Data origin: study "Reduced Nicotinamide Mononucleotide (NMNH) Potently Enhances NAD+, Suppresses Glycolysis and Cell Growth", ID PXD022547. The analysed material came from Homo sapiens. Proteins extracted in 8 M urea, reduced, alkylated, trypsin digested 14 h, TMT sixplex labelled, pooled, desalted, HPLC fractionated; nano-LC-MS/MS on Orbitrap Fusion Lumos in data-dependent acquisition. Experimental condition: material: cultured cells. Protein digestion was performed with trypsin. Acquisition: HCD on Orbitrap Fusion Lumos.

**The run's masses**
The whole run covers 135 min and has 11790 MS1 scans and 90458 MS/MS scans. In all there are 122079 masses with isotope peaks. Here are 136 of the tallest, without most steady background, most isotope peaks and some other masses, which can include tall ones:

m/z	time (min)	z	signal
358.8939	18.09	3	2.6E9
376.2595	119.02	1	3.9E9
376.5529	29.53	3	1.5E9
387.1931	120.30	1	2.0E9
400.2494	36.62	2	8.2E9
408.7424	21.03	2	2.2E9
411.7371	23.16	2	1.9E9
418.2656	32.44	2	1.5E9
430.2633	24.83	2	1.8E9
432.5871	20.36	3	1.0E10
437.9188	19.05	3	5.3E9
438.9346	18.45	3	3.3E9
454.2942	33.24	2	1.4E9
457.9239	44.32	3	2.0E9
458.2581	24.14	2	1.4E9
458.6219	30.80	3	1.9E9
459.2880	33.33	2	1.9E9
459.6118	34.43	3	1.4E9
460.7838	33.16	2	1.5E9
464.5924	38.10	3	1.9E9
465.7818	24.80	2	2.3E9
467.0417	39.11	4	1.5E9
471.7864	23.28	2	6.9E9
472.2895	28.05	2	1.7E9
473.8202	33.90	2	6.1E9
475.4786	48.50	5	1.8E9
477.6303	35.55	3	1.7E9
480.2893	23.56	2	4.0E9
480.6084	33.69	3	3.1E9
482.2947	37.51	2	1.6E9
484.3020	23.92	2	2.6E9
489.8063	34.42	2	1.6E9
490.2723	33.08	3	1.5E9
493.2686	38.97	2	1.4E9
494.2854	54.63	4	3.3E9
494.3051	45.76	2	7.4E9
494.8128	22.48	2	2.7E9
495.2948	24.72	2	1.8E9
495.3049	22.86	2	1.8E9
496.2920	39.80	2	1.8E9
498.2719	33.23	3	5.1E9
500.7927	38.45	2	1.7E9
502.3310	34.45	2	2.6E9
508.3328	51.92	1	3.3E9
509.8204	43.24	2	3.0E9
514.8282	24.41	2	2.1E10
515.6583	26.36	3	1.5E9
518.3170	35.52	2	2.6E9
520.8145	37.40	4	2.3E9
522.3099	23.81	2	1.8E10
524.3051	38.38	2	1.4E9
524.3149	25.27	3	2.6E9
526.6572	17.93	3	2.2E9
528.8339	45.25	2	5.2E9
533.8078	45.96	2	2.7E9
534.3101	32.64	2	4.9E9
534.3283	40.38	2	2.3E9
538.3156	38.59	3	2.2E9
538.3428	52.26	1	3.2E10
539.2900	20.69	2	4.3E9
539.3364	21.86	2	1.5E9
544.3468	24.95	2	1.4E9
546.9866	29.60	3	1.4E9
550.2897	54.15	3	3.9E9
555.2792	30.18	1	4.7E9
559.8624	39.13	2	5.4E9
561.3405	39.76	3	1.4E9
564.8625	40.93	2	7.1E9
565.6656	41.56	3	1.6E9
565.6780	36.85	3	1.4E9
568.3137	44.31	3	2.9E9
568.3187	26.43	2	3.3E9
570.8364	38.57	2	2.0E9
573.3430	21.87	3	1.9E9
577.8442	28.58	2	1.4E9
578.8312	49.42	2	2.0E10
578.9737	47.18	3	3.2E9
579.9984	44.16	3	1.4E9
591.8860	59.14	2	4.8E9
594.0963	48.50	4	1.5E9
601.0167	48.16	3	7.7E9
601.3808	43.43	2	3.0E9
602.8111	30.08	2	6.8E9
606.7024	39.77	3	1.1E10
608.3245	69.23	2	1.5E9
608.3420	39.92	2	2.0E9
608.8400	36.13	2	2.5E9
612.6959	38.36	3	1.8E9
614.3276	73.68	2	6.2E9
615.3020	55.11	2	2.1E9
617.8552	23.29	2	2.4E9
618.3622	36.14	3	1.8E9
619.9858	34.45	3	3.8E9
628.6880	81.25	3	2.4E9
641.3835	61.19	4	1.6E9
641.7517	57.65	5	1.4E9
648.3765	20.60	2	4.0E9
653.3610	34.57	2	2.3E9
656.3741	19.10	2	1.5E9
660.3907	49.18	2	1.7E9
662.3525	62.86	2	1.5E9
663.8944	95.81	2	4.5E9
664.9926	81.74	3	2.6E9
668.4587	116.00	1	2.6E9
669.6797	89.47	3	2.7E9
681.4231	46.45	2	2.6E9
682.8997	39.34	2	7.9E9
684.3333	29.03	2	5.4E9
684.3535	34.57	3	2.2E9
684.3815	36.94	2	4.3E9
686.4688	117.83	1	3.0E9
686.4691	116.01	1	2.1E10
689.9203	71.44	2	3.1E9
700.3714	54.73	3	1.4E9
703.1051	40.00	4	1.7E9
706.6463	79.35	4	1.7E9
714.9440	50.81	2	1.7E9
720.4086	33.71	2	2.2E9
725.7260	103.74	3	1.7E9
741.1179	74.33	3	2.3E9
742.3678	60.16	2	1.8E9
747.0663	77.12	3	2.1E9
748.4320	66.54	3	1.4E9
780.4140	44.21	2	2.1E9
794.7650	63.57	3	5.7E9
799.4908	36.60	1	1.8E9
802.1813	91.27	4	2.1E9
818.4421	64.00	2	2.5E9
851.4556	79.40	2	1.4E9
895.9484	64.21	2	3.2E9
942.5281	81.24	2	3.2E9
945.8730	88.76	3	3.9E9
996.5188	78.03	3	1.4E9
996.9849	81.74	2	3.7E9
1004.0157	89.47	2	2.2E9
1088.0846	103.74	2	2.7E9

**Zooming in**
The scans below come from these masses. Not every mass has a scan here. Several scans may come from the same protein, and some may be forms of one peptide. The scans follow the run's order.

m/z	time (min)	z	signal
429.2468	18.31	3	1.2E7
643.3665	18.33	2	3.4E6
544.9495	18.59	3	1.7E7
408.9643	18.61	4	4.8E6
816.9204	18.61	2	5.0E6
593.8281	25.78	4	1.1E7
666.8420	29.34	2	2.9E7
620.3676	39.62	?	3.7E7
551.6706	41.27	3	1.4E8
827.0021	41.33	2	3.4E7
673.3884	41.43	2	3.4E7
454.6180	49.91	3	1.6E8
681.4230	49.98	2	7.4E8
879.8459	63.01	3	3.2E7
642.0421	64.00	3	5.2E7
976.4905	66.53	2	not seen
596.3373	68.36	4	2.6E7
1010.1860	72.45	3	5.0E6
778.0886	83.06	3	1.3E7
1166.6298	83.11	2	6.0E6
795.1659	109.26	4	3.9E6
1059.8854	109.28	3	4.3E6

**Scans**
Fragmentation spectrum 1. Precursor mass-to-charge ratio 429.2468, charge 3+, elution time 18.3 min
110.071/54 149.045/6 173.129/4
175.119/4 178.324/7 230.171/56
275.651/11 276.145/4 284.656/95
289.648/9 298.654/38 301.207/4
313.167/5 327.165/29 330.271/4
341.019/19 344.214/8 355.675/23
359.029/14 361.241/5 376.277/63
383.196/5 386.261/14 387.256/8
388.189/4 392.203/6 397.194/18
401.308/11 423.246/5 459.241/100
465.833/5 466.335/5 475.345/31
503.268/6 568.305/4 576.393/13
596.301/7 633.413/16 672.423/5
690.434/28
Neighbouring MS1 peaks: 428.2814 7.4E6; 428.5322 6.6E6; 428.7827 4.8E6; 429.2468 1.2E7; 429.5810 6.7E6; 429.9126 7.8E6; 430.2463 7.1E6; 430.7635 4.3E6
Candidate sequences:
1. (tmt)-NDHGGTVK(tmt) - confident
Protein: Paired amphipathic helix protein Sin3a (SIN3A, Q96ST3)
Ions assigned:
110.071/54[imm H] 149.045/6[n/a] 173.129/4[n/a]
175.119/4[n/a] 178.324/7[n/a] 230.171/56[tag ion]
275.651/11[n/a] 276.145/4[n/a] 284.656/95[n/a]
289.648/9[b(3)-H2O++] 298.654/38[b(3)++] 301.207/4[n/a]
313.167/5[n/a] 327.165/29[b(4)++] 330.271/4[n/a]
341.019/19[n/a] 344.214/8[b(1)+] 355.675/23[b(5)++]
359.029/14[n/a] 361.241/5[n/a] 376.277/63[y(1)+]
383.196/5[n/a] 386.261/14[n/a] 387.256/8[n/a]
388.189/4[n/a] 392.203/6[n/a] 397.194/18[b(6)-H2O++]
401.308/11[n/a] 423.246/5[p-H2O+++] 459.241/100[b(2)+]
465.833/5[n/a] 466.335/5[n/a] 475.345/31[y(2)+]
503.268/6[n/a] 568.305/4[a(3)+] 576.393/13[y(3)+]
596.301/7[b(3)+] 633.413/16[y(4)+] 672.423/5[y(5)-H2O+]
690.434/28[y(5)+]

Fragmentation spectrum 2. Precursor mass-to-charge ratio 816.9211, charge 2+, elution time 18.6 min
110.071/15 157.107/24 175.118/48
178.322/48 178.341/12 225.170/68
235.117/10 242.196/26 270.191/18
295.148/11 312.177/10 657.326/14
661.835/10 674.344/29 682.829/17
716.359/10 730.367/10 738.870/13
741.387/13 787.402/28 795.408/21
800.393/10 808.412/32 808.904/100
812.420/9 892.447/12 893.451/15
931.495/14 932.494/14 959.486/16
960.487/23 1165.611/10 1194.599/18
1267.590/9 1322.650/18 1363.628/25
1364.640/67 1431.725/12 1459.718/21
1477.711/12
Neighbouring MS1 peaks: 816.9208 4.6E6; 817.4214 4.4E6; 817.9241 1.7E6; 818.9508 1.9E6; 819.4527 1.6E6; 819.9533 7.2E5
Candidate sequences:
1. RIPGSTEAFPHQHR - confident
Protein: Paired amphipathic helix protein Sin3a (SIN3A, Q96ST3)
Ions assigned:
110.071/15[imm H] 157.107/24[y(1)-H2O+] 175.118/48[y(1)+]
178.322/48[n/a] 178.341/12[n/a] 225.170/68[n/a]
235.117/10[n/a] 242.196/26[a(2)+] 270.191/18[b(2)+]
295.148/11[y(2)-NH3+] 312.177/10[y(2)+] 657.326/14[y(5)-NH3+]
661.835/10[n/a] 674.344/29[y(5)+] 682.829/17[n/a]
716.359/10[n/a] 730.367/10[n/a] 738.870/13[y(13)++]
741.387/13[b(7)+] 787.402/28[n/a] 795.408/21[n/a]
800.393/10[n/a] 808.412/32[p-NH3++] 808.904/100[n/a]
812.420/9[b(8)+] 892.447/12[y(7)+] 893.451/15[n/a]
931.495/14[a(9)+] 932.494/14[a(9)+ M+1] 959.486/16[b(9)+]
960.487/23[n/a] 1165.611/10[n/a] 1194.599/18[n/a]
1267.590/9[n/a] 1322.650/18[n/a] 1363.628/25[y(12)+]
1364.640/67[n/a] 1431.725/12[n/a] 1459.718/21[y(13)-NH3+]
1477.711/12[n/a]

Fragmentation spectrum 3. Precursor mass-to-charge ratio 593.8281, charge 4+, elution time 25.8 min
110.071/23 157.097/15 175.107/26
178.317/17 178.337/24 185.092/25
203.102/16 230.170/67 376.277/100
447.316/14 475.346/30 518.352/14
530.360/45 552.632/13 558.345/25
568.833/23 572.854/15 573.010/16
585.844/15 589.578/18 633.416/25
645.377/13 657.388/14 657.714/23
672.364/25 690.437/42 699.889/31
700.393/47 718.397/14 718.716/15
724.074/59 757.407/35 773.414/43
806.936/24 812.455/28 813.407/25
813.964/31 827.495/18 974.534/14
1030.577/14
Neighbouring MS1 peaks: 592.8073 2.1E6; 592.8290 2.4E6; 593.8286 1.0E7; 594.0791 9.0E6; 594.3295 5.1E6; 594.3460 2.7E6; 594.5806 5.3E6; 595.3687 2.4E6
Compared with scan 1, the neutral mass is about 1086.56 Da heavier. Shared peaks include scan 1's y(1)+, y(2)+, y(4)+ and y(5)+.
Candidate sequences:
1. TTAEK(tmt)VDSVRNDHGGTVK(tmt) - confident
Protein: Paired amphipathic helix protein Sin3a (SIN3A, Q96ST3)
Ions assigned:
110.071/23[imm H] 157.097/15[n/a] 175.107/26[a(2)+]
178.317/17[n/a] 178.337/24[n/a] 185.092/25[b(2)-H2O+]
203.102/16[b(2)+] 230.170/67[tag ion] 376.277/100[y(1)+]
447.316/14[n/a] 475.346/30[y(2)+] 518.352/14[n/a]
530.360/45[n/a] 552.632/13[n/a] 558.345/25[internal-AEK(tmt)]
568.833/23[n/a] 572.854/15[n/a] 573.010/16[n/a]
585.844/15[n/a] 589.578/18[p-NH3++++] 633.416/25[y(4)+]
645.377/13[n/a] 657.388/14[n/a] 657.714/23[n/a]
672.364/25[n/a] 690.437/42[y(5)+] 699.889/31[y(11)++]
700.393/47[y(15)+++] 718.397/14[n/a] 718.716/15[n/a]
724.074/59[y(16)+++] 757.407/35[y(12)++] 773.414/43[b(12)++]
806.936/24[y(13)++] 812.455/28[n/a] 813.407/25[n/a]
813.964/31[n/a] 827.495/18[y(6)+] 974.534/14[b(7)+]
1030.577/14[n/a]

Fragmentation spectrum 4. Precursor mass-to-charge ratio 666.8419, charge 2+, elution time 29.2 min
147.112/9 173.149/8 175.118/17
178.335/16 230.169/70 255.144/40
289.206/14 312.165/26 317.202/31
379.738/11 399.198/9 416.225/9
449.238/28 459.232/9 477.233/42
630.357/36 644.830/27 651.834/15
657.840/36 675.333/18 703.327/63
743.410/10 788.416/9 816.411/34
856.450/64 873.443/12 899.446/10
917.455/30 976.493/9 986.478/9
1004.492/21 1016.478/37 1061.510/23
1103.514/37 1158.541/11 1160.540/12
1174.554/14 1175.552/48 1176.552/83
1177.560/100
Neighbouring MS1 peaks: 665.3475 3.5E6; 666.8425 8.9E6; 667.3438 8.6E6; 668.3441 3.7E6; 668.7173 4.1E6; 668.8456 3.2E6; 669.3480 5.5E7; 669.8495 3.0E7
Candidate sequences:
1. (tmt)-SC(cam)PELTSGPR - confident
Protein: Chromatin assembly factor 1 subunit A (CHAF1A, Q13111)
Ions assigned:
147.112/9[n/a] 173.149/8[n/a] 175.118/17[y(1)+]
178.335/16[n/a] 230.169/70[tag ion] 255.144/40[y(2)-NH3+]
289.206/14[a(1)+] 312.165/26[y(3)-NH3+] 317.202/31[b(1)+]
379.738/11[n/a] 399.198/9[y(4)-NH3+] 416.225/9[y(4)+]
449.238/28[a(2)+] 459.232/9[n/a] 477.233/42[b(2)+]
630.357/36[y(6)+] 644.830/27[n/a] 651.834/15[n/a]
657.840/36[p-H2O++] 675.333/18[a(4)+] 703.327/63[b(4)+]
743.410/10[n/a] 788.416/9[a(5)+] 816.411/34[b(5)+]
856.450/64[y(8)+] 873.443/12[n/a] 899.446/10[b(6)-H2O+]
917.455/30[b(6)+] 976.493/9[a(7)+] 986.478/9[b(7)-H2O+]
1004.492/21[b(7)+] 1016.478/37[y(9)+] 1061.510/23[b(8)+]
1103.514/37[n/a] 1158.541/11[n/a] 1160.540/12[n/a]
1174.554/14[n/a] 1175.552/48[n/a] 1176.552/83[n/a]
1177.560/100[n/a]

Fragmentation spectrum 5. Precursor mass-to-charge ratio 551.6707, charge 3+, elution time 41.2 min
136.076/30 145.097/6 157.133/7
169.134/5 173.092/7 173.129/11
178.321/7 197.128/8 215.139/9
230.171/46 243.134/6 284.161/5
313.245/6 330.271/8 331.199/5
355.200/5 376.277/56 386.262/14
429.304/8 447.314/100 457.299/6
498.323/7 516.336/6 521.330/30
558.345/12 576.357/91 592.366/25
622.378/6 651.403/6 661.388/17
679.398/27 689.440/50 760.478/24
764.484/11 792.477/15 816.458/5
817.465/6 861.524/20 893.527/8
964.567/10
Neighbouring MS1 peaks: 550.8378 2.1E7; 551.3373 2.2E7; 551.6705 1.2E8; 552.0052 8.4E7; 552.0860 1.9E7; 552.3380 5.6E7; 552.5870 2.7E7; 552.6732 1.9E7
Candidate sequences:
1. YK(tmt)ASITALEAK(tmt) - confident
Protein: Myosin-9 (MYH9, P35579)
Ions assigned:
136.076/30[imm Y] 145.097/6[internal-TA-CO] 157.133/7[n/a]
169.134/5[n/a] 173.092/7[internal-TA] 173.129/11[n/a]
178.321/7[n/a] 197.128/8[internal-IT-H2O] 215.139/9[internal-IT]
230.171/46[tag ion] 243.134/6[internal-LE] 284.161/5[n/a]
313.245/6[n/a] 330.271/8[n/a] 331.199/5[b(4)-H2O++]
355.200/5[n/a] 376.277/56[y(1)+] 386.262/14[n/a]
429.304/8[y(2)-H2O+] 447.314/100[y(2)+] 457.299/6[n/a]
498.323/7[internal-K(tmt)AS-H2O] 516.336/6[internal-K(tmt)AS] 521.330/30[b(2)+]
558.345/12[y(3)-H2O+] 576.357/91[y(3)+] 592.366/25[b(3)+]
622.378/6[n/a] 651.403/6[a(4)+] 661.388/17[b(4)-H2O+]
679.398/27[b(4)+] 689.440/50[y(4)+] 760.478/24[y(5)+]
764.484/11[a(5)+] 792.477/15[b(5)+] 816.458/5[n/a]
817.465/6[n/a] 861.524/20[y(6)+] 893.527/8[b(6)+]
964.567/10[b(7)+]

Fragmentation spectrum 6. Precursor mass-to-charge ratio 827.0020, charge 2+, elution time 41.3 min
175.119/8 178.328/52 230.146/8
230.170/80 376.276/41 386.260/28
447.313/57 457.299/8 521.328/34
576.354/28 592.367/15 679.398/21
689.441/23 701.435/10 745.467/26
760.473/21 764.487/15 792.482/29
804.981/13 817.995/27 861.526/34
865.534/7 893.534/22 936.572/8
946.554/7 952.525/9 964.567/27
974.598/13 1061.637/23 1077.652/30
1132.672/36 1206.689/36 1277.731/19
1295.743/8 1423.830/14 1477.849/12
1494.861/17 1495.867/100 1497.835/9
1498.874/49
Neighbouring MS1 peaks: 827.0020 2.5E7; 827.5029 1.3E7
The same neutral mass as scan 5, in a different charge state and at about the same time. Recurring here: scan 5's b(6)+, b(7)+, y(1)+, y(2)+, y(3)+, y(4)+, y(5)+ and y(6)+.
Candidate sequences:
1. YK(tmt)ASITALEAK(tmt) - confident
Protein: Myosin-9 (MYH9, P35579)
Ions assigned:
175.119/8[n/a] 178.328/52[n/a] 230.146/8[n/a]
230.170/80[tag ion] 376.276/41[y(1)+] 386.260/28[n/a]
447.313/57[y(2)+] 457.299/8[n/a] 521.328/34[b(2)+]
576.354/28[y(3)+] 592.367/15[b(3)+] 679.398/21[b(4)+]
689.441/23[y(4)+] 701.435/10[n/a] 745.467/26[y(10)++]
760.473/21[y(5)+] 764.487/15[a(5)+] 792.482/29[b(5)+]
804.981/13[n/a] 817.995/27[p-H2O++] 861.526/34[y(6)+]
865.534/7[a(6)+] 893.534/22[b(6)+] 936.572/8[a(7)+]
946.554/7[b(7)-H2O+] 952.525/9[n/a] 964.567/27[b(7)+]
974.598/13[y(7)+] 1061.637/23[y(8)+] 1077.652/30[b(8)+]
1132.672/36[y(9)+] 1206.689/36[b(9)+] 1277.731/19[b(10)+]
1295.743/8[n/a] 1423.830/14[n/a] 1477.849/12[n/a]
1494.861/17[n/a] 1495.867/100[n/a] 1497.835/9[n/a]
1498.874/49[n/a]

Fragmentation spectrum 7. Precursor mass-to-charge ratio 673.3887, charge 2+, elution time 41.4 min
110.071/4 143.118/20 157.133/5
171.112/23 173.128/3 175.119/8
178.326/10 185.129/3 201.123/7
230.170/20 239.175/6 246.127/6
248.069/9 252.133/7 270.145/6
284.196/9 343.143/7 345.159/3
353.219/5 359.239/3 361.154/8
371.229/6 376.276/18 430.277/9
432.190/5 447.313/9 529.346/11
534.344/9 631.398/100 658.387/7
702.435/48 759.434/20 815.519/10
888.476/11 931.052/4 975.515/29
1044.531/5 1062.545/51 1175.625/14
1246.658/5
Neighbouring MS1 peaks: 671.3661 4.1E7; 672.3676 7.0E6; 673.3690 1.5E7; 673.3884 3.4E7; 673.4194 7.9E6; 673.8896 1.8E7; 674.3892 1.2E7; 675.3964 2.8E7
Candidate sequences:
1. AVLSC(cam)IAPSAK(tmt) - confident
Protein: Condensin complex subunit 3 (NCAPG, Q9BPX3)
Ions assigned:
110.071/4[n/a] 143.118/20[a(2)+] 157.133/5[internal-IA-CO]
171.112/23[b(2)+] 173.128/3[internal-LS-CO] 175.119/8[n/a]
178.326/10[n/a] 185.129/3[internal-IA] 201.123/7[internal-LS]
230.170/20[tag ion] 239.175/6[n/a] 246.127/6[n/a]
248.069/9[internal-SC(cam)] 252.133/7[n/a] 270.145/6[n/a]
284.196/9[b(3)+] 343.143/7[internal-LSC(cam)-H2O] 345.159/3[internal-C(cam)IA]
353.219/5[b(4)-H2O+] 359.239/3[n/a] 361.154/8[internal-LSC(cam)]
371.229/6[b(4)+] 376.276/18[y(1)+] 430.277/9[n/a]
432.190/5[internal-SC(cam)IA] 447.313/9[y(2)+] 529.346/11[n/a]
534.344/9[y(3)+] 631.398/100[y(4)+] 658.387/7[n/a]
702.435/48[y(5)+] 759.434/20[n/a] 815.519/10[y(6)+]
888.476/11[n/a] 931.052/4[n/a] 975.515/29[n/a]
1044.531/5[n/a] 1062.545/51[n/a] 1175.625/14[n/a]
1246.658/5[n/a]

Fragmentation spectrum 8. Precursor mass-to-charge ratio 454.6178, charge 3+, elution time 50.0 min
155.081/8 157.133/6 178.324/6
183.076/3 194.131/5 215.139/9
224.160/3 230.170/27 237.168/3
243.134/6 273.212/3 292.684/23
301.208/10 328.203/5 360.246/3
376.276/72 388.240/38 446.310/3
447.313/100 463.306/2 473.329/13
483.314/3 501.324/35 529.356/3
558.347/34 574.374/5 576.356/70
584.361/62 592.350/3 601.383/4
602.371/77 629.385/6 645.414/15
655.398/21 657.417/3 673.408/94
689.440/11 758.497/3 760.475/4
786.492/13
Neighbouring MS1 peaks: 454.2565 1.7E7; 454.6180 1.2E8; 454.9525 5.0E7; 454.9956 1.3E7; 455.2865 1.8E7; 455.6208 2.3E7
Compared with scan 6, this peptide measures about 291.16 Da lighter. Recurring here: scan 6's y(1)+, y(2)+, y(3)+, y(4)+ and y(5)+. Shifted by that mass: that scan's b(3)+ to 301.21 (b(1)+ here), b(4)+ to 388.24 (b(2)+ here), b(5)+ to 501.32 (b(3)+ here), b(6)+ to 602.37 (b(4)+ here), b(7)+ to 673.41 (b(5)+ here).
Candidate sequences:
1. (tmt)-ASITALEAK(tmt) - confident
Protein: Myosin-9 (MYH9, P35579)
Ions assigned:
155.081/8[n/a] 157.133/6[n/a] 178.324/6[n/a]
183.076/3[n/a] 194.131/5[n/a] 215.139/9[internal-IT]
224.160/3[y(2)++] 230.170/27[tag ion] 237.168/3[n/a]
243.134/6[internal-LE] 273.212/3[a(1)+] 292.684/23[n/a]
301.208/10[b(1)+] 328.203/5[n/a] 360.246/3[a(2)+]
376.276/72[y(1)+] 388.240/38[b(2)+] 446.310/3[n/a]
447.313/100[y(2)+] 463.306/2[n/a] 473.329/13[a(3)+]
483.314/3[b(3)-H2O+] 501.324/35[b(3)+] 529.356/3[n/a]
558.347/34[y(3)-H2O+] 574.374/5[a(4)+] 576.356/70[y(3)+]
584.361/62[b(4)-H2O+] 592.350/3[n/a] 601.383/4[n/a]
602.371/77[b(4)+] 629.385/6[n/a] 645.414/15[a(5)+]
655.398/21[b(5)-H2O+] 657.417/3[n/a] 673.408/94[b(5)+]
689.440/11[y(4)+] 758.497/3[a(6)+] 760.475/4[y(5)+]
786.492/13[b(6)+]

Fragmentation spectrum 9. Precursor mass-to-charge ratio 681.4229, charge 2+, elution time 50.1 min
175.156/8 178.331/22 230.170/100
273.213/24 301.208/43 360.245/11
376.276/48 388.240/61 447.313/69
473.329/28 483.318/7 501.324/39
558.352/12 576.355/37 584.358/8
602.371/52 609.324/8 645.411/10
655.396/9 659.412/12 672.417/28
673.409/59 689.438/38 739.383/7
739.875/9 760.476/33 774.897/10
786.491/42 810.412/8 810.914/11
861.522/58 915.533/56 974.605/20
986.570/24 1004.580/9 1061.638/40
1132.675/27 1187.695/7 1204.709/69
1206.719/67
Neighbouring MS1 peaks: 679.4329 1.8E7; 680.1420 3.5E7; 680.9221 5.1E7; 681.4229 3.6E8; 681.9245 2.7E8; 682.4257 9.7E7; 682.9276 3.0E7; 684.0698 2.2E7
Same neutral mass as scan 8, at another charge and at about the same time. Recurring here: scan 8's b(4)+, b(5)+, b(6)+, y(1)+, y(2)+, y(3)+, y(4)+ and y(5)+.
Candidate sequences:
1. (tmt)-ASITALEAK(tmt) - confident
Protein: Myosin-9 (MYH9, P35579)
Ions assigned:
175.156/8[n/a] 178.331/22[n/a] 230.170/100[tag ion]
273.213/24[a(1)+] 301.208/43[b(1)+] 360.245/11[a(2)+]
376.276/48[y(1)+] 388.240/61[b(2)+] 447.313/69[y(2)+]
473.329/28[a(3)+] 483.318/7[n/a] 501.324/39[b(3)+]
558.352/12[n/a] 576.355/37[y(3)+] 584.358/8[b(4)-H2O+]
602.371/52[b(4)+] 609.324/8[n/a] 645.411/10[a(5)+]
655.396/9[b(5)-H2O+] 659.412/12[n/a] 672.417/28[p-H2O++]
673.409/59[b(5)+] 689.438/38[y(4)+] 739.383/7[n/a]
739.875/9[n/a] 760.476/33[y(5)+] 774.897/10[n/a]
786.491/42[b(6)+] 810.412/8[n/a] 810.914/11[n/a]
861.522/58[y(6)+] 915.533/56[b(7)+] 974.605/20[y(7)+]
986.570/24[b(8)+] 1004.580/9[n/a] 1061.638/40[y(8)+]
1132.675/27[n/a] 1187.695/7[n/a] 1204.709/69[n/a]
1206.719/67[n/a]

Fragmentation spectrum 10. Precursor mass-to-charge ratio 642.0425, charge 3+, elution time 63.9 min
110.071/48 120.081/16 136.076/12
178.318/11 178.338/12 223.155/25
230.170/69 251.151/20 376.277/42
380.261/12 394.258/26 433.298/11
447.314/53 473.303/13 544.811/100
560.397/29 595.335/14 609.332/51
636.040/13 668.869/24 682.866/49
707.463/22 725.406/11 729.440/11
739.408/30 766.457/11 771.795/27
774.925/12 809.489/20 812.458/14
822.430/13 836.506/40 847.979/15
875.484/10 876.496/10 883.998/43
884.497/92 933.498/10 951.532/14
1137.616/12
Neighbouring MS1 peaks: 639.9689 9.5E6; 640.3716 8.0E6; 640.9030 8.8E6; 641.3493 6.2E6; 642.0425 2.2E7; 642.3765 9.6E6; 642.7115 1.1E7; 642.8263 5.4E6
Candidate sequences:
1. (tmt)-AK(tmt)EWDEFLAK(tmt) - confident
Protein: Chromatin assembly factor 1 subunit A (CHAF1A, Q13111)
Ions assigned:
110.071/48[n/a] 120.081/16[imm F] 136.076/12[n/a]
178.318/11[n/a] 178.338/12[n/a] 223.155/25[n/a]
230.170/69[tag ion] 251.151/20[n/a] 376.277/42[y(1)+]
380.261/12[n/a] 394.258/26[b(3)++] 433.298/11[n/a]
447.314/53[y(2)+] 473.303/13[n/a] 544.811/100[b(5)++]
560.397/29[y(3)+] 595.335/14[n/a] 609.332/51[b(6)++]
636.040/13[p-H2O+++] 668.869/24[n/a] 682.866/49[b(7)++]
707.463/22[y(4)+] 725.406/11[n/a] 729.440/11[n/a]
739.408/30[b(8)++] 766.457/11[n/a] 771.795/27[n/a]
774.925/12[b(9)++] 809.489/20[n/a] 812.458/14[y(9)++]
822.430/13[n/a] 836.506/40[y(5)+] 847.979/15[n/a]
875.484/10[n/a] 876.496/10[n/a] 883.998/43[n/a]
884.497/92[n/a] 933.498/10[n/a] 951.532/14[y(6)+]
1137.616/12[y(7)+]

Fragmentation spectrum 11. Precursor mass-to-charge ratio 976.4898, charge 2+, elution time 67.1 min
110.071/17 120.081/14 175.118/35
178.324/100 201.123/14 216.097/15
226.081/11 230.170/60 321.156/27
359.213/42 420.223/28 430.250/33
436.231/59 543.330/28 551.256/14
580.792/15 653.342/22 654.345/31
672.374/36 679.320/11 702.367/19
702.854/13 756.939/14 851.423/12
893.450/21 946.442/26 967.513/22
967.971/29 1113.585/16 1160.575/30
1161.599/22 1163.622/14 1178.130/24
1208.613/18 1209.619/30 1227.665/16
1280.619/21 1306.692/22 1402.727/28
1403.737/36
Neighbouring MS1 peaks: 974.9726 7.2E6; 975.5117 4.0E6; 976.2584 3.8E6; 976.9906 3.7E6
Candidate sequences:
1. (tmt)-EALENC(cam)ITLQDFNR - confident
Protein: Condensin complex subunit 3 (NCAPG, Q9BPX3)
Ions assigned:
110.071/17[n/a] 120.081/14[imm F] 175.118/35[y(1)+]
178.324/100[n/a] 201.123/14[n/a] 216.097/15[n/a]
226.081/11[n/a] 230.170/60[tag ion] 321.156/27[n/a]
359.213/42[b(1)+] 420.223/28[n/a] 430.250/33[b(2)+]
436.231/59[y(3)+] 543.330/28[b(3)+] 551.256/14[y(4)+]
580.792/15[n/a] 653.342/22[n/a] 654.345/31[n/a]
672.374/36[b(4)+] 679.320/11[y(5)+] 702.367/19[n/a]
702.854/13[n/a] 756.939/14[n/a] 851.423/12[n/a]
893.450/21[y(7)+] 946.442/26[b(6)+] 967.513/22[n/a]
967.971/29[p-NH3++] 1113.585/16[n/a] 1160.575/30[b(8)+]
1161.599/22[n/a] 1163.622/14[n/a] 1178.130/24[n/a]
1208.613/18[n/a] 1209.619/30[n/a] 1227.665/16[n/a]
1280.619/21[y(10)+] 1306.692/22[n/a] 1402.727/28[n/a]
1403.737/36[n/a]

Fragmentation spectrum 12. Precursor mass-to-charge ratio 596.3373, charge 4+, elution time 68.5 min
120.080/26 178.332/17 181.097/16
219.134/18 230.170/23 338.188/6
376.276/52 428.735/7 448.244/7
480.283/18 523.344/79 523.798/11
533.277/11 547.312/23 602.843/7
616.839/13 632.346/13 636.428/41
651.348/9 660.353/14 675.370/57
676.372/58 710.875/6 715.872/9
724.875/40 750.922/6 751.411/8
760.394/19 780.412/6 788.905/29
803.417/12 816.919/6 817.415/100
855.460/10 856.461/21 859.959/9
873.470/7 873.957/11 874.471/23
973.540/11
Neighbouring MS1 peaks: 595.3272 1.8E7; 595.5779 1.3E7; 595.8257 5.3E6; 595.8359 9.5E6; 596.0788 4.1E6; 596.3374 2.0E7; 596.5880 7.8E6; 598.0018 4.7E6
Candidate sequences:
1. (tmt)-K(tmt)EQDSWSEAGGILFK(tmt) - confident
Protein: Chromatin assembly factor 1 subunit A (CHAF1A, Q13111)
Ions assigned:
120.080/26[imm F] 178.332/17[n/a] 181.097/16[n/a]
219.134/18[n/a] 230.170/23[tag ion] 338.188/6[n/a]
376.276/52[y(1)+] 428.735/7[n/a] 448.244/7[n/a]
480.283/18[b(4)++] 523.344/79[y(2)+] 523.798/11[b(5)++]
533.277/11[n/a] 547.312/23[n/a] 602.843/7[n/a]
616.839/13[b(6)++] 632.346/13[n/a] 636.428/41[y(3)+]
651.348/9[b(7)-H2O++] 660.353/14[b(7)++] 675.370/57[n/a]
676.372/58[n/a] 710.875/6[n/a] 715.872/9[b(8)-H2O++]
724.875/40[b(8)++] 750.922/6[n/a] 751.411/8[n/a]
760.394/19[b(9)++] 780.412/6[n/a] 788.905/29[b(10)++]
803.417/12[n/a] 816.919/6[n/a] 817.415/100[b(11)++]
855.460/10[n/a] 856.461/21[n/a] 859.959/9[n/a]
873.470/7[n/a] 873.957/11[b(12)++] 874.471/23[n/a]
973.540/11[n/a]

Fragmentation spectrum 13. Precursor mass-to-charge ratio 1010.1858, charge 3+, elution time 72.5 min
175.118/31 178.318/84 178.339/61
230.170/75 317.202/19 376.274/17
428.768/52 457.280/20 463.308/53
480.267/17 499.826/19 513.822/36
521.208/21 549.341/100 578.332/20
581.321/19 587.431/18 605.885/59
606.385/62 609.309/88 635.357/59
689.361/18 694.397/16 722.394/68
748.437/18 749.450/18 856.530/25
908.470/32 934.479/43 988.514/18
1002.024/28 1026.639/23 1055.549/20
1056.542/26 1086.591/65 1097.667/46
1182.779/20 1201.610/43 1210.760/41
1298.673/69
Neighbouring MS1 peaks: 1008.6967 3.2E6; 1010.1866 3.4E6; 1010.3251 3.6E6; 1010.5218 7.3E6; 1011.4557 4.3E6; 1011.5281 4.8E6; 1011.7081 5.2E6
Candidate sequences:
1. (tmt)-K(tmt)GPDGLALPNNYC(cam)DFC(cam)LGDSK(tmt) - confident
Protein: Zinc finger protein ubi-d4 (DPF2, Q92785)
Ions assigned:
175.118/31[n/a] 178.318/84[n/a] 178.339/61[n/a]
230.170/75[tag ion] 317.202/19[n/a] 376.274/17[y(1)+]
428.768/52[b(4)++] 457.280/20[b(5)++] 463.308/53[y(2)+]
480.267/17[n/a] 499.826/19[n/a] 513.822/36[b(6)++]
521.208/21[n/a] 549.341/100[b(7)++] 578.332/20[y(3)+]
581.321/19[n/a] 587.431/18[b(1)+] 605.885/59[b(8)++]
606.385/62[b(8)++ M+1] 609.309/88[n/a] 635.357/59[y(4)+]
689.361/18[n/a] 694.397/16[n/a] 722.394/68[n/a]
748.437/18[y(5)+] 749.450/18[n/a] 856.530/25[b(4)+]
908.470/32[y(6)+] 934.479/43[n/a] 988.514/18[n/a]
1002.024/28[n/a] 1026.639/23[b(6)+] 1055.549/20[y(7)+]
1056.542/26[n/a] 1086.591/65[n/a] 1097.667/46[b(7)+]
1182.779/20[n/a] 1201.610/43[n/a] 1210.760/41[b(8)+]
1298.673/69[n/a]

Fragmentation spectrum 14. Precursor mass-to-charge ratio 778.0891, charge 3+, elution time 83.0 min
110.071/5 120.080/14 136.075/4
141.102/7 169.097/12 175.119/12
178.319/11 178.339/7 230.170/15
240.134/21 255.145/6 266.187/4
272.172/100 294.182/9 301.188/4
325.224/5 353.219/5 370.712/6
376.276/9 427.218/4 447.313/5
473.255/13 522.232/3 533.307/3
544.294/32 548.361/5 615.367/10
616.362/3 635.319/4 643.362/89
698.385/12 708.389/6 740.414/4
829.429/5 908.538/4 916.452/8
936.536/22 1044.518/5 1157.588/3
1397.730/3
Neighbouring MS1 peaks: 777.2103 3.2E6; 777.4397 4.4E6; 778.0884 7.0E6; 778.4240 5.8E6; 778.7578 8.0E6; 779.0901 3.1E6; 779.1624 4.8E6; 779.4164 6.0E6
Candidate sequences:
1. (tmt)-QDAVPPVPAALQSMPTLDPR - confident
Protein: Zinc finger CCCH domain-containing protein 4 (ZC3H4, Q9UPT8)
Ions assigned:
110.071/5[n/a] 120.080/14[n/a] 136.075/4[n/a]
141.102/7[internal-PA-CO] 169.097/12[internal-PA] 175.119/12[y(1)+]
178.319/11[n/a] 178.339/7[n/a] 230.170/15[tag ion]
240.134/21[internal-PAA] 255.145/6[y(2)-NH3+] 266.187/4[n/a]
272.172/100[y(2)+] 294.182/9[internal-VPP] 301.188/4[n/a]
325.224/5[n/a] 353.219/5[internal-PAAL] 370.712/6[n/a]
376.276/9[n/a] 427.218/4[internal-PTLD] 447.313/5[n/a]
473.255/13[b(2)+] 522.232/3[n/a] 533.307/3[internal-PPVPAA]
544.294/32[b(3)+] 548.361/5[n/a] 615.367/10[a(4)+]
616.362/3[n/a] 635.319/4[n/a] 643.362/89[b(4)+]
698.385/12[y(6)+] 708.389/6[n/a] 740.414/4[b(5)+]
829.429/5[y(7)+] 908.538/4[a(7)+] 916.452/8[y(8)+]
936.536/22[b(7)+] 1044.518/5[y(9)+] 1157.588/3[y(10)+]
1397.730/3[n/a]

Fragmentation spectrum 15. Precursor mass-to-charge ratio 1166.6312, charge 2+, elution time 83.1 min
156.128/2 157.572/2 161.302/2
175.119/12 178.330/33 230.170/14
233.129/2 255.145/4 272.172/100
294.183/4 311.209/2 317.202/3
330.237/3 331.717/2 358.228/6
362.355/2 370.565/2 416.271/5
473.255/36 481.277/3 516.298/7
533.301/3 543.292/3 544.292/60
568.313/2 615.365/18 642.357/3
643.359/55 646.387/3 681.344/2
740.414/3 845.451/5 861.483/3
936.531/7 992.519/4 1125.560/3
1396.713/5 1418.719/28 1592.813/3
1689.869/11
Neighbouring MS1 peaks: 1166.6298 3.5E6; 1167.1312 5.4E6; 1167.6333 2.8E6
Same neutral mass as scan 14, in a different charge state and at about the same time. The peaks in common include that scan's b(2)+, b(3)+, b(4)+, b(5)+, b(7)+, y(1)+ and y(2)+.
Candidate sequences:
1. (tmt)-QDAVPPVPAALQSMPTLDPR - fairly confident
Protein: Zinc finger CCCH domain-containing protein 4 (ZC3H4, Q9UPT8)
Ions assigned:
156.128/2[n/a] 157.572/2[n/a] 161.302/2[n/a]
175.119/12[y(1)+] 178.330/33[n/a] 230.170/14[tag ion]
233.129/2[n/a] 255.145/4[y(2)-NH3+] 272.172/100[y(2)+]
294.183/4[internal-VPP] 311.209/2[n/a] 317.202/3[n/a]
330.237/3[a(1)+] 331.717/2[n/a] 358.228/6[b(1)+]
362.355/2[n/a] 370.565/2[n/a] 416.271/5[n/a]
473.255/36[b(2)+] 481.277/3[internal-PAALQ] 516.298/7[a(3)+]
533.301/3[n/a] 543.292/3[n/a] 544.292/60[b(3)+]
568.313/2[n/a] 615.365/18[a(4)+] 642.357/3[n/a]
643.359/55[b(4)+] 646.387/3[n/a] 681.344/2[n/a]
740.414/3[b(5)+] 845.451/5[y(16)++] 861.483/3[n/a]
936.531/7[b(7)+] 992.519/4[n/a] 1125.560/3[n/a]
1396.713/5[y(13)+] 1418.719/28[n/a] 1592.813/3[n/a]
1689.869/11[n/a]

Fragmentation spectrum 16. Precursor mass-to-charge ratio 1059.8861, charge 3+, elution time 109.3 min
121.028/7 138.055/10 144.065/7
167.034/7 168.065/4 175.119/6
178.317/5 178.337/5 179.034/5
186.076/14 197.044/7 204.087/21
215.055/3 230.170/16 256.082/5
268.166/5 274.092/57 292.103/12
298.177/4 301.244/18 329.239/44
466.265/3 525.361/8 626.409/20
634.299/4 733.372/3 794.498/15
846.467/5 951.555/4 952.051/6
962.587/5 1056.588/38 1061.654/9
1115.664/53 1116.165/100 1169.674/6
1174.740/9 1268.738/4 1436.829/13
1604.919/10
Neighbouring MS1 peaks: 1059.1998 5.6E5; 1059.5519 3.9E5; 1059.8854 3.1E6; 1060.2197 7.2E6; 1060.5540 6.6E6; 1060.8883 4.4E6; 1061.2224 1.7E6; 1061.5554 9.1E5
Candidate sequences:
1. (tmt)-VPVT(O-HexNAc1Hex1NeuAc2)PAPAVIPILVIAC(cam)DR - fairly confident
Protein: Alpha-1,3-mannosyl-glycoprotein 2-beta-N-acetylglucosaminyltransferase (MGAT1, P26572)
Ions assigned:
121.028/7[n/a] 138.055/10[HexNAc fragment] 144.065/7[HexNAc fragment]
167.034/7[n/a] 168.065/4[HexNAc-2H2O] 175.119/6[y(1)+]
178.317/5[n/a] 178.337/5[n/a] 179.034/5[n/a]
186.076/14[HexNAc-H2O] 197.044/7[n/a] 204.087/21[HexNAc]
215.055/3[n/a] 230.170/16[tag ion] 256.082/5[n/a]
268.166/5[internal-PAV] 274.092/57[NeuAc-H2O] 292.103/12[NeuAc]
298.177/4[internal-PVT] 301.244/18[a(1)+] 329.239/44[b(1)+]
466.265/3[internal-PVTPA] 525.361/8[b(3)+] 626.409/20[b(4)+]
634.299/4[y(5)+] 733.372/3[y(6)+] 794.498/15[b(6)+]
846.467/5[n/a] 951.555/4[y(18)++] 952.051/6[y(18)++ M+1]
962.587/5[b(8)+] 1056.588/38[y(9)+] 1061.654/9[b(9)+]
1115.664/53[Y0++] 1116.165/100[Y0++ M+1] 1169.674/6[y(10)+]
1174.740/9[b(10)+] 1268.738/4[y(11)+] 1436.829/13[y(13)+]
1604.919/10[y(15)+]

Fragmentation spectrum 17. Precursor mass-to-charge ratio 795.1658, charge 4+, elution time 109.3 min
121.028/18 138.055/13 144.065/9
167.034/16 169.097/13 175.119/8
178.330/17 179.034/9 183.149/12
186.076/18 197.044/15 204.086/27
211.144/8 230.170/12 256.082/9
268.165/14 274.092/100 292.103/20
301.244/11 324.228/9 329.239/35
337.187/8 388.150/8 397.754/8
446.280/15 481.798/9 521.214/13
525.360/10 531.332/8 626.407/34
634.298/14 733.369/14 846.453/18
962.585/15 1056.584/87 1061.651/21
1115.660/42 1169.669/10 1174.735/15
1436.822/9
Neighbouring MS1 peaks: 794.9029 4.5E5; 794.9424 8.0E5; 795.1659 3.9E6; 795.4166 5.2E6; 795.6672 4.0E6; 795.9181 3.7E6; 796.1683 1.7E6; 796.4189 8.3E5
Candidate sequences:
1. (tmt)-VPVT(O-HexNAc1Hex1NeuAc2)PAPAVIPILVIAC(cam)DR - fairly confident
Protein: Alpha-1,3-mannosyl-glycoprotein 2-beta-N-acetylglucosaminyltransferase (MGAT1, P26572)
Ions assigned:
121.028/18[n/a] 138.055/13[HexNAc fragment] 144.065/9[HexNAc fragment]
167.034/16[n/a] 169.097/13[internal-PA] 175.119/8[y(1)+]
178.330/17[n/a] 179.034/9[n/a] 183.149/12[internal-IP-CO]
186.076/18[HexNAc-H2O] 197.044/15[n/a] 204.086/27[HexNAc]
211.144/8[internal-IP] 230.170/12[tag ion] 256.082/9[n/a]
268.165/14[internal-PAV] 274.092/100[NeuAc-H2O] 292.103/20[NeuAc]
301.244/11[a(1)+] 324.228/9[internal-IPI] 329.239/35[b(1)+]
337.187/8[internal-PAPA] 388.150/8[n/a] 397.754/8[n/a]
446.280/15[n/a] 481.798/9[n/a] 521.214/13[y(4)+]
525.360/10[b(3)+] 531.332/8[n/a] 626.407/34[b(4)+]
634.298/14[y(5)+] 733.369/14[y(6)+] 846.453/18[y(7)+]
962.585/15[b(8)+] 1056.584/87[y(9)+] 1061.651/21[b(9)+]
1115.660/42[Y0++] 1169.669/10[y(10)+] 1174.735/15[b(10)+]
1436.822/9[y(13)+]

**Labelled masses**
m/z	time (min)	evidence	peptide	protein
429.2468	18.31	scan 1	(tmt)-NDHGGTVK(tmt)	SIN3A
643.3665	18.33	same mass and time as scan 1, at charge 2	(tmt)-NDHGGTVK(tmt)	SIN3A
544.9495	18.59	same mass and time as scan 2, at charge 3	RIPGSTEAFPHQHR	SIN3A
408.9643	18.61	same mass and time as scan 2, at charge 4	RIPGSTEAFPHQHR	SIN3A
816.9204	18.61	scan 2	RIPGSTEAFPHQHR	SIN3A
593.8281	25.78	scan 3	TTAEK(tmt)VDSVRNDHGGTVK(tmt)	SIN3A
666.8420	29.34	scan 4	(tmt)-SC(cam)PELTSGPR	CHAF1A
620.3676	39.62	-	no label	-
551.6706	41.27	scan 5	YK(tmt)ASITALEAK(tmt)	MYH9
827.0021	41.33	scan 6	YK(tmt)ASITALEAK(tmt)	MYH9
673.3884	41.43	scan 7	AVLSC(cam)IAPSAK(tmt)	NCAPG
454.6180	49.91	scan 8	(tmt)-ASITALEAK(tmt)	MYH9
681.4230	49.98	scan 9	(tmt)-ASITALEAK(tmt)	MYH9
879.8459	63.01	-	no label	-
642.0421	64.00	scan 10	(tmt)-AK(tmt)EWDEFLAK(tmt)	CHAF1A
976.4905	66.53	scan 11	(tmt)-EALENC(cam)ITLQDFNR	NCAPG
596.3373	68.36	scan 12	(tmt)-K(tmt)EQDSWSEAGGILFK(tmt)	CHAF1A
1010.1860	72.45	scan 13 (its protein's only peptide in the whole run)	(tmt)-K(tmt)GPDGLALPNNYC(cam)DFC(cam)LGDSK(tmt)	DPF2 (rests on one peptide)
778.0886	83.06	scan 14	(tmt)-QDAVPPVPAALQSMPTLDPR	ZC3H4
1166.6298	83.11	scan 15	(tmt)-QDAVPPVPAALQSMPTLDPR	ZC3H4
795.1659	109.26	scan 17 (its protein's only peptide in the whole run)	(tmt)-VPVT(O-HexNAc1Hex1NeuAc2)PAPAVIPILVIAC(cam)DR	MGAT1 (rests on one peptide)
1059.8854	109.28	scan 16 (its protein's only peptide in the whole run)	(tmt)-VPVT(O-HexNAc1Hex1NeuAc2)PAPAVIPILVIAC(cam)DR	MGAT1 (rests on one peptide)

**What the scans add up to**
- Scans 1, 2 and 3: 3 peptides of Paired amphipathic helix protein Sin3a (SIN3A, Q96ST3). These scans cover residues 19-32 and 392-409 of its 1273 residues.
- Scans 4, 10 and 12: 3 peptides of Chromatin assembly factor 1 subunit A (CHAF1A, Q13111). These scans cover residues 206-215, 220-234 and 665-674 of its 956 residues.
- Scans 5, 6, 8 and 9: 2 peptides of Myosin-9 (MYH9, P35579). These scans cover residues 1805-1815 of its 1960 residues.
- Scans 7 and 11: 2 peptides of Condensin complex subunit 3 (NCAPG, Q9BPX3). These scans cover residues 198-208 and 504-517 of its 1015 residues.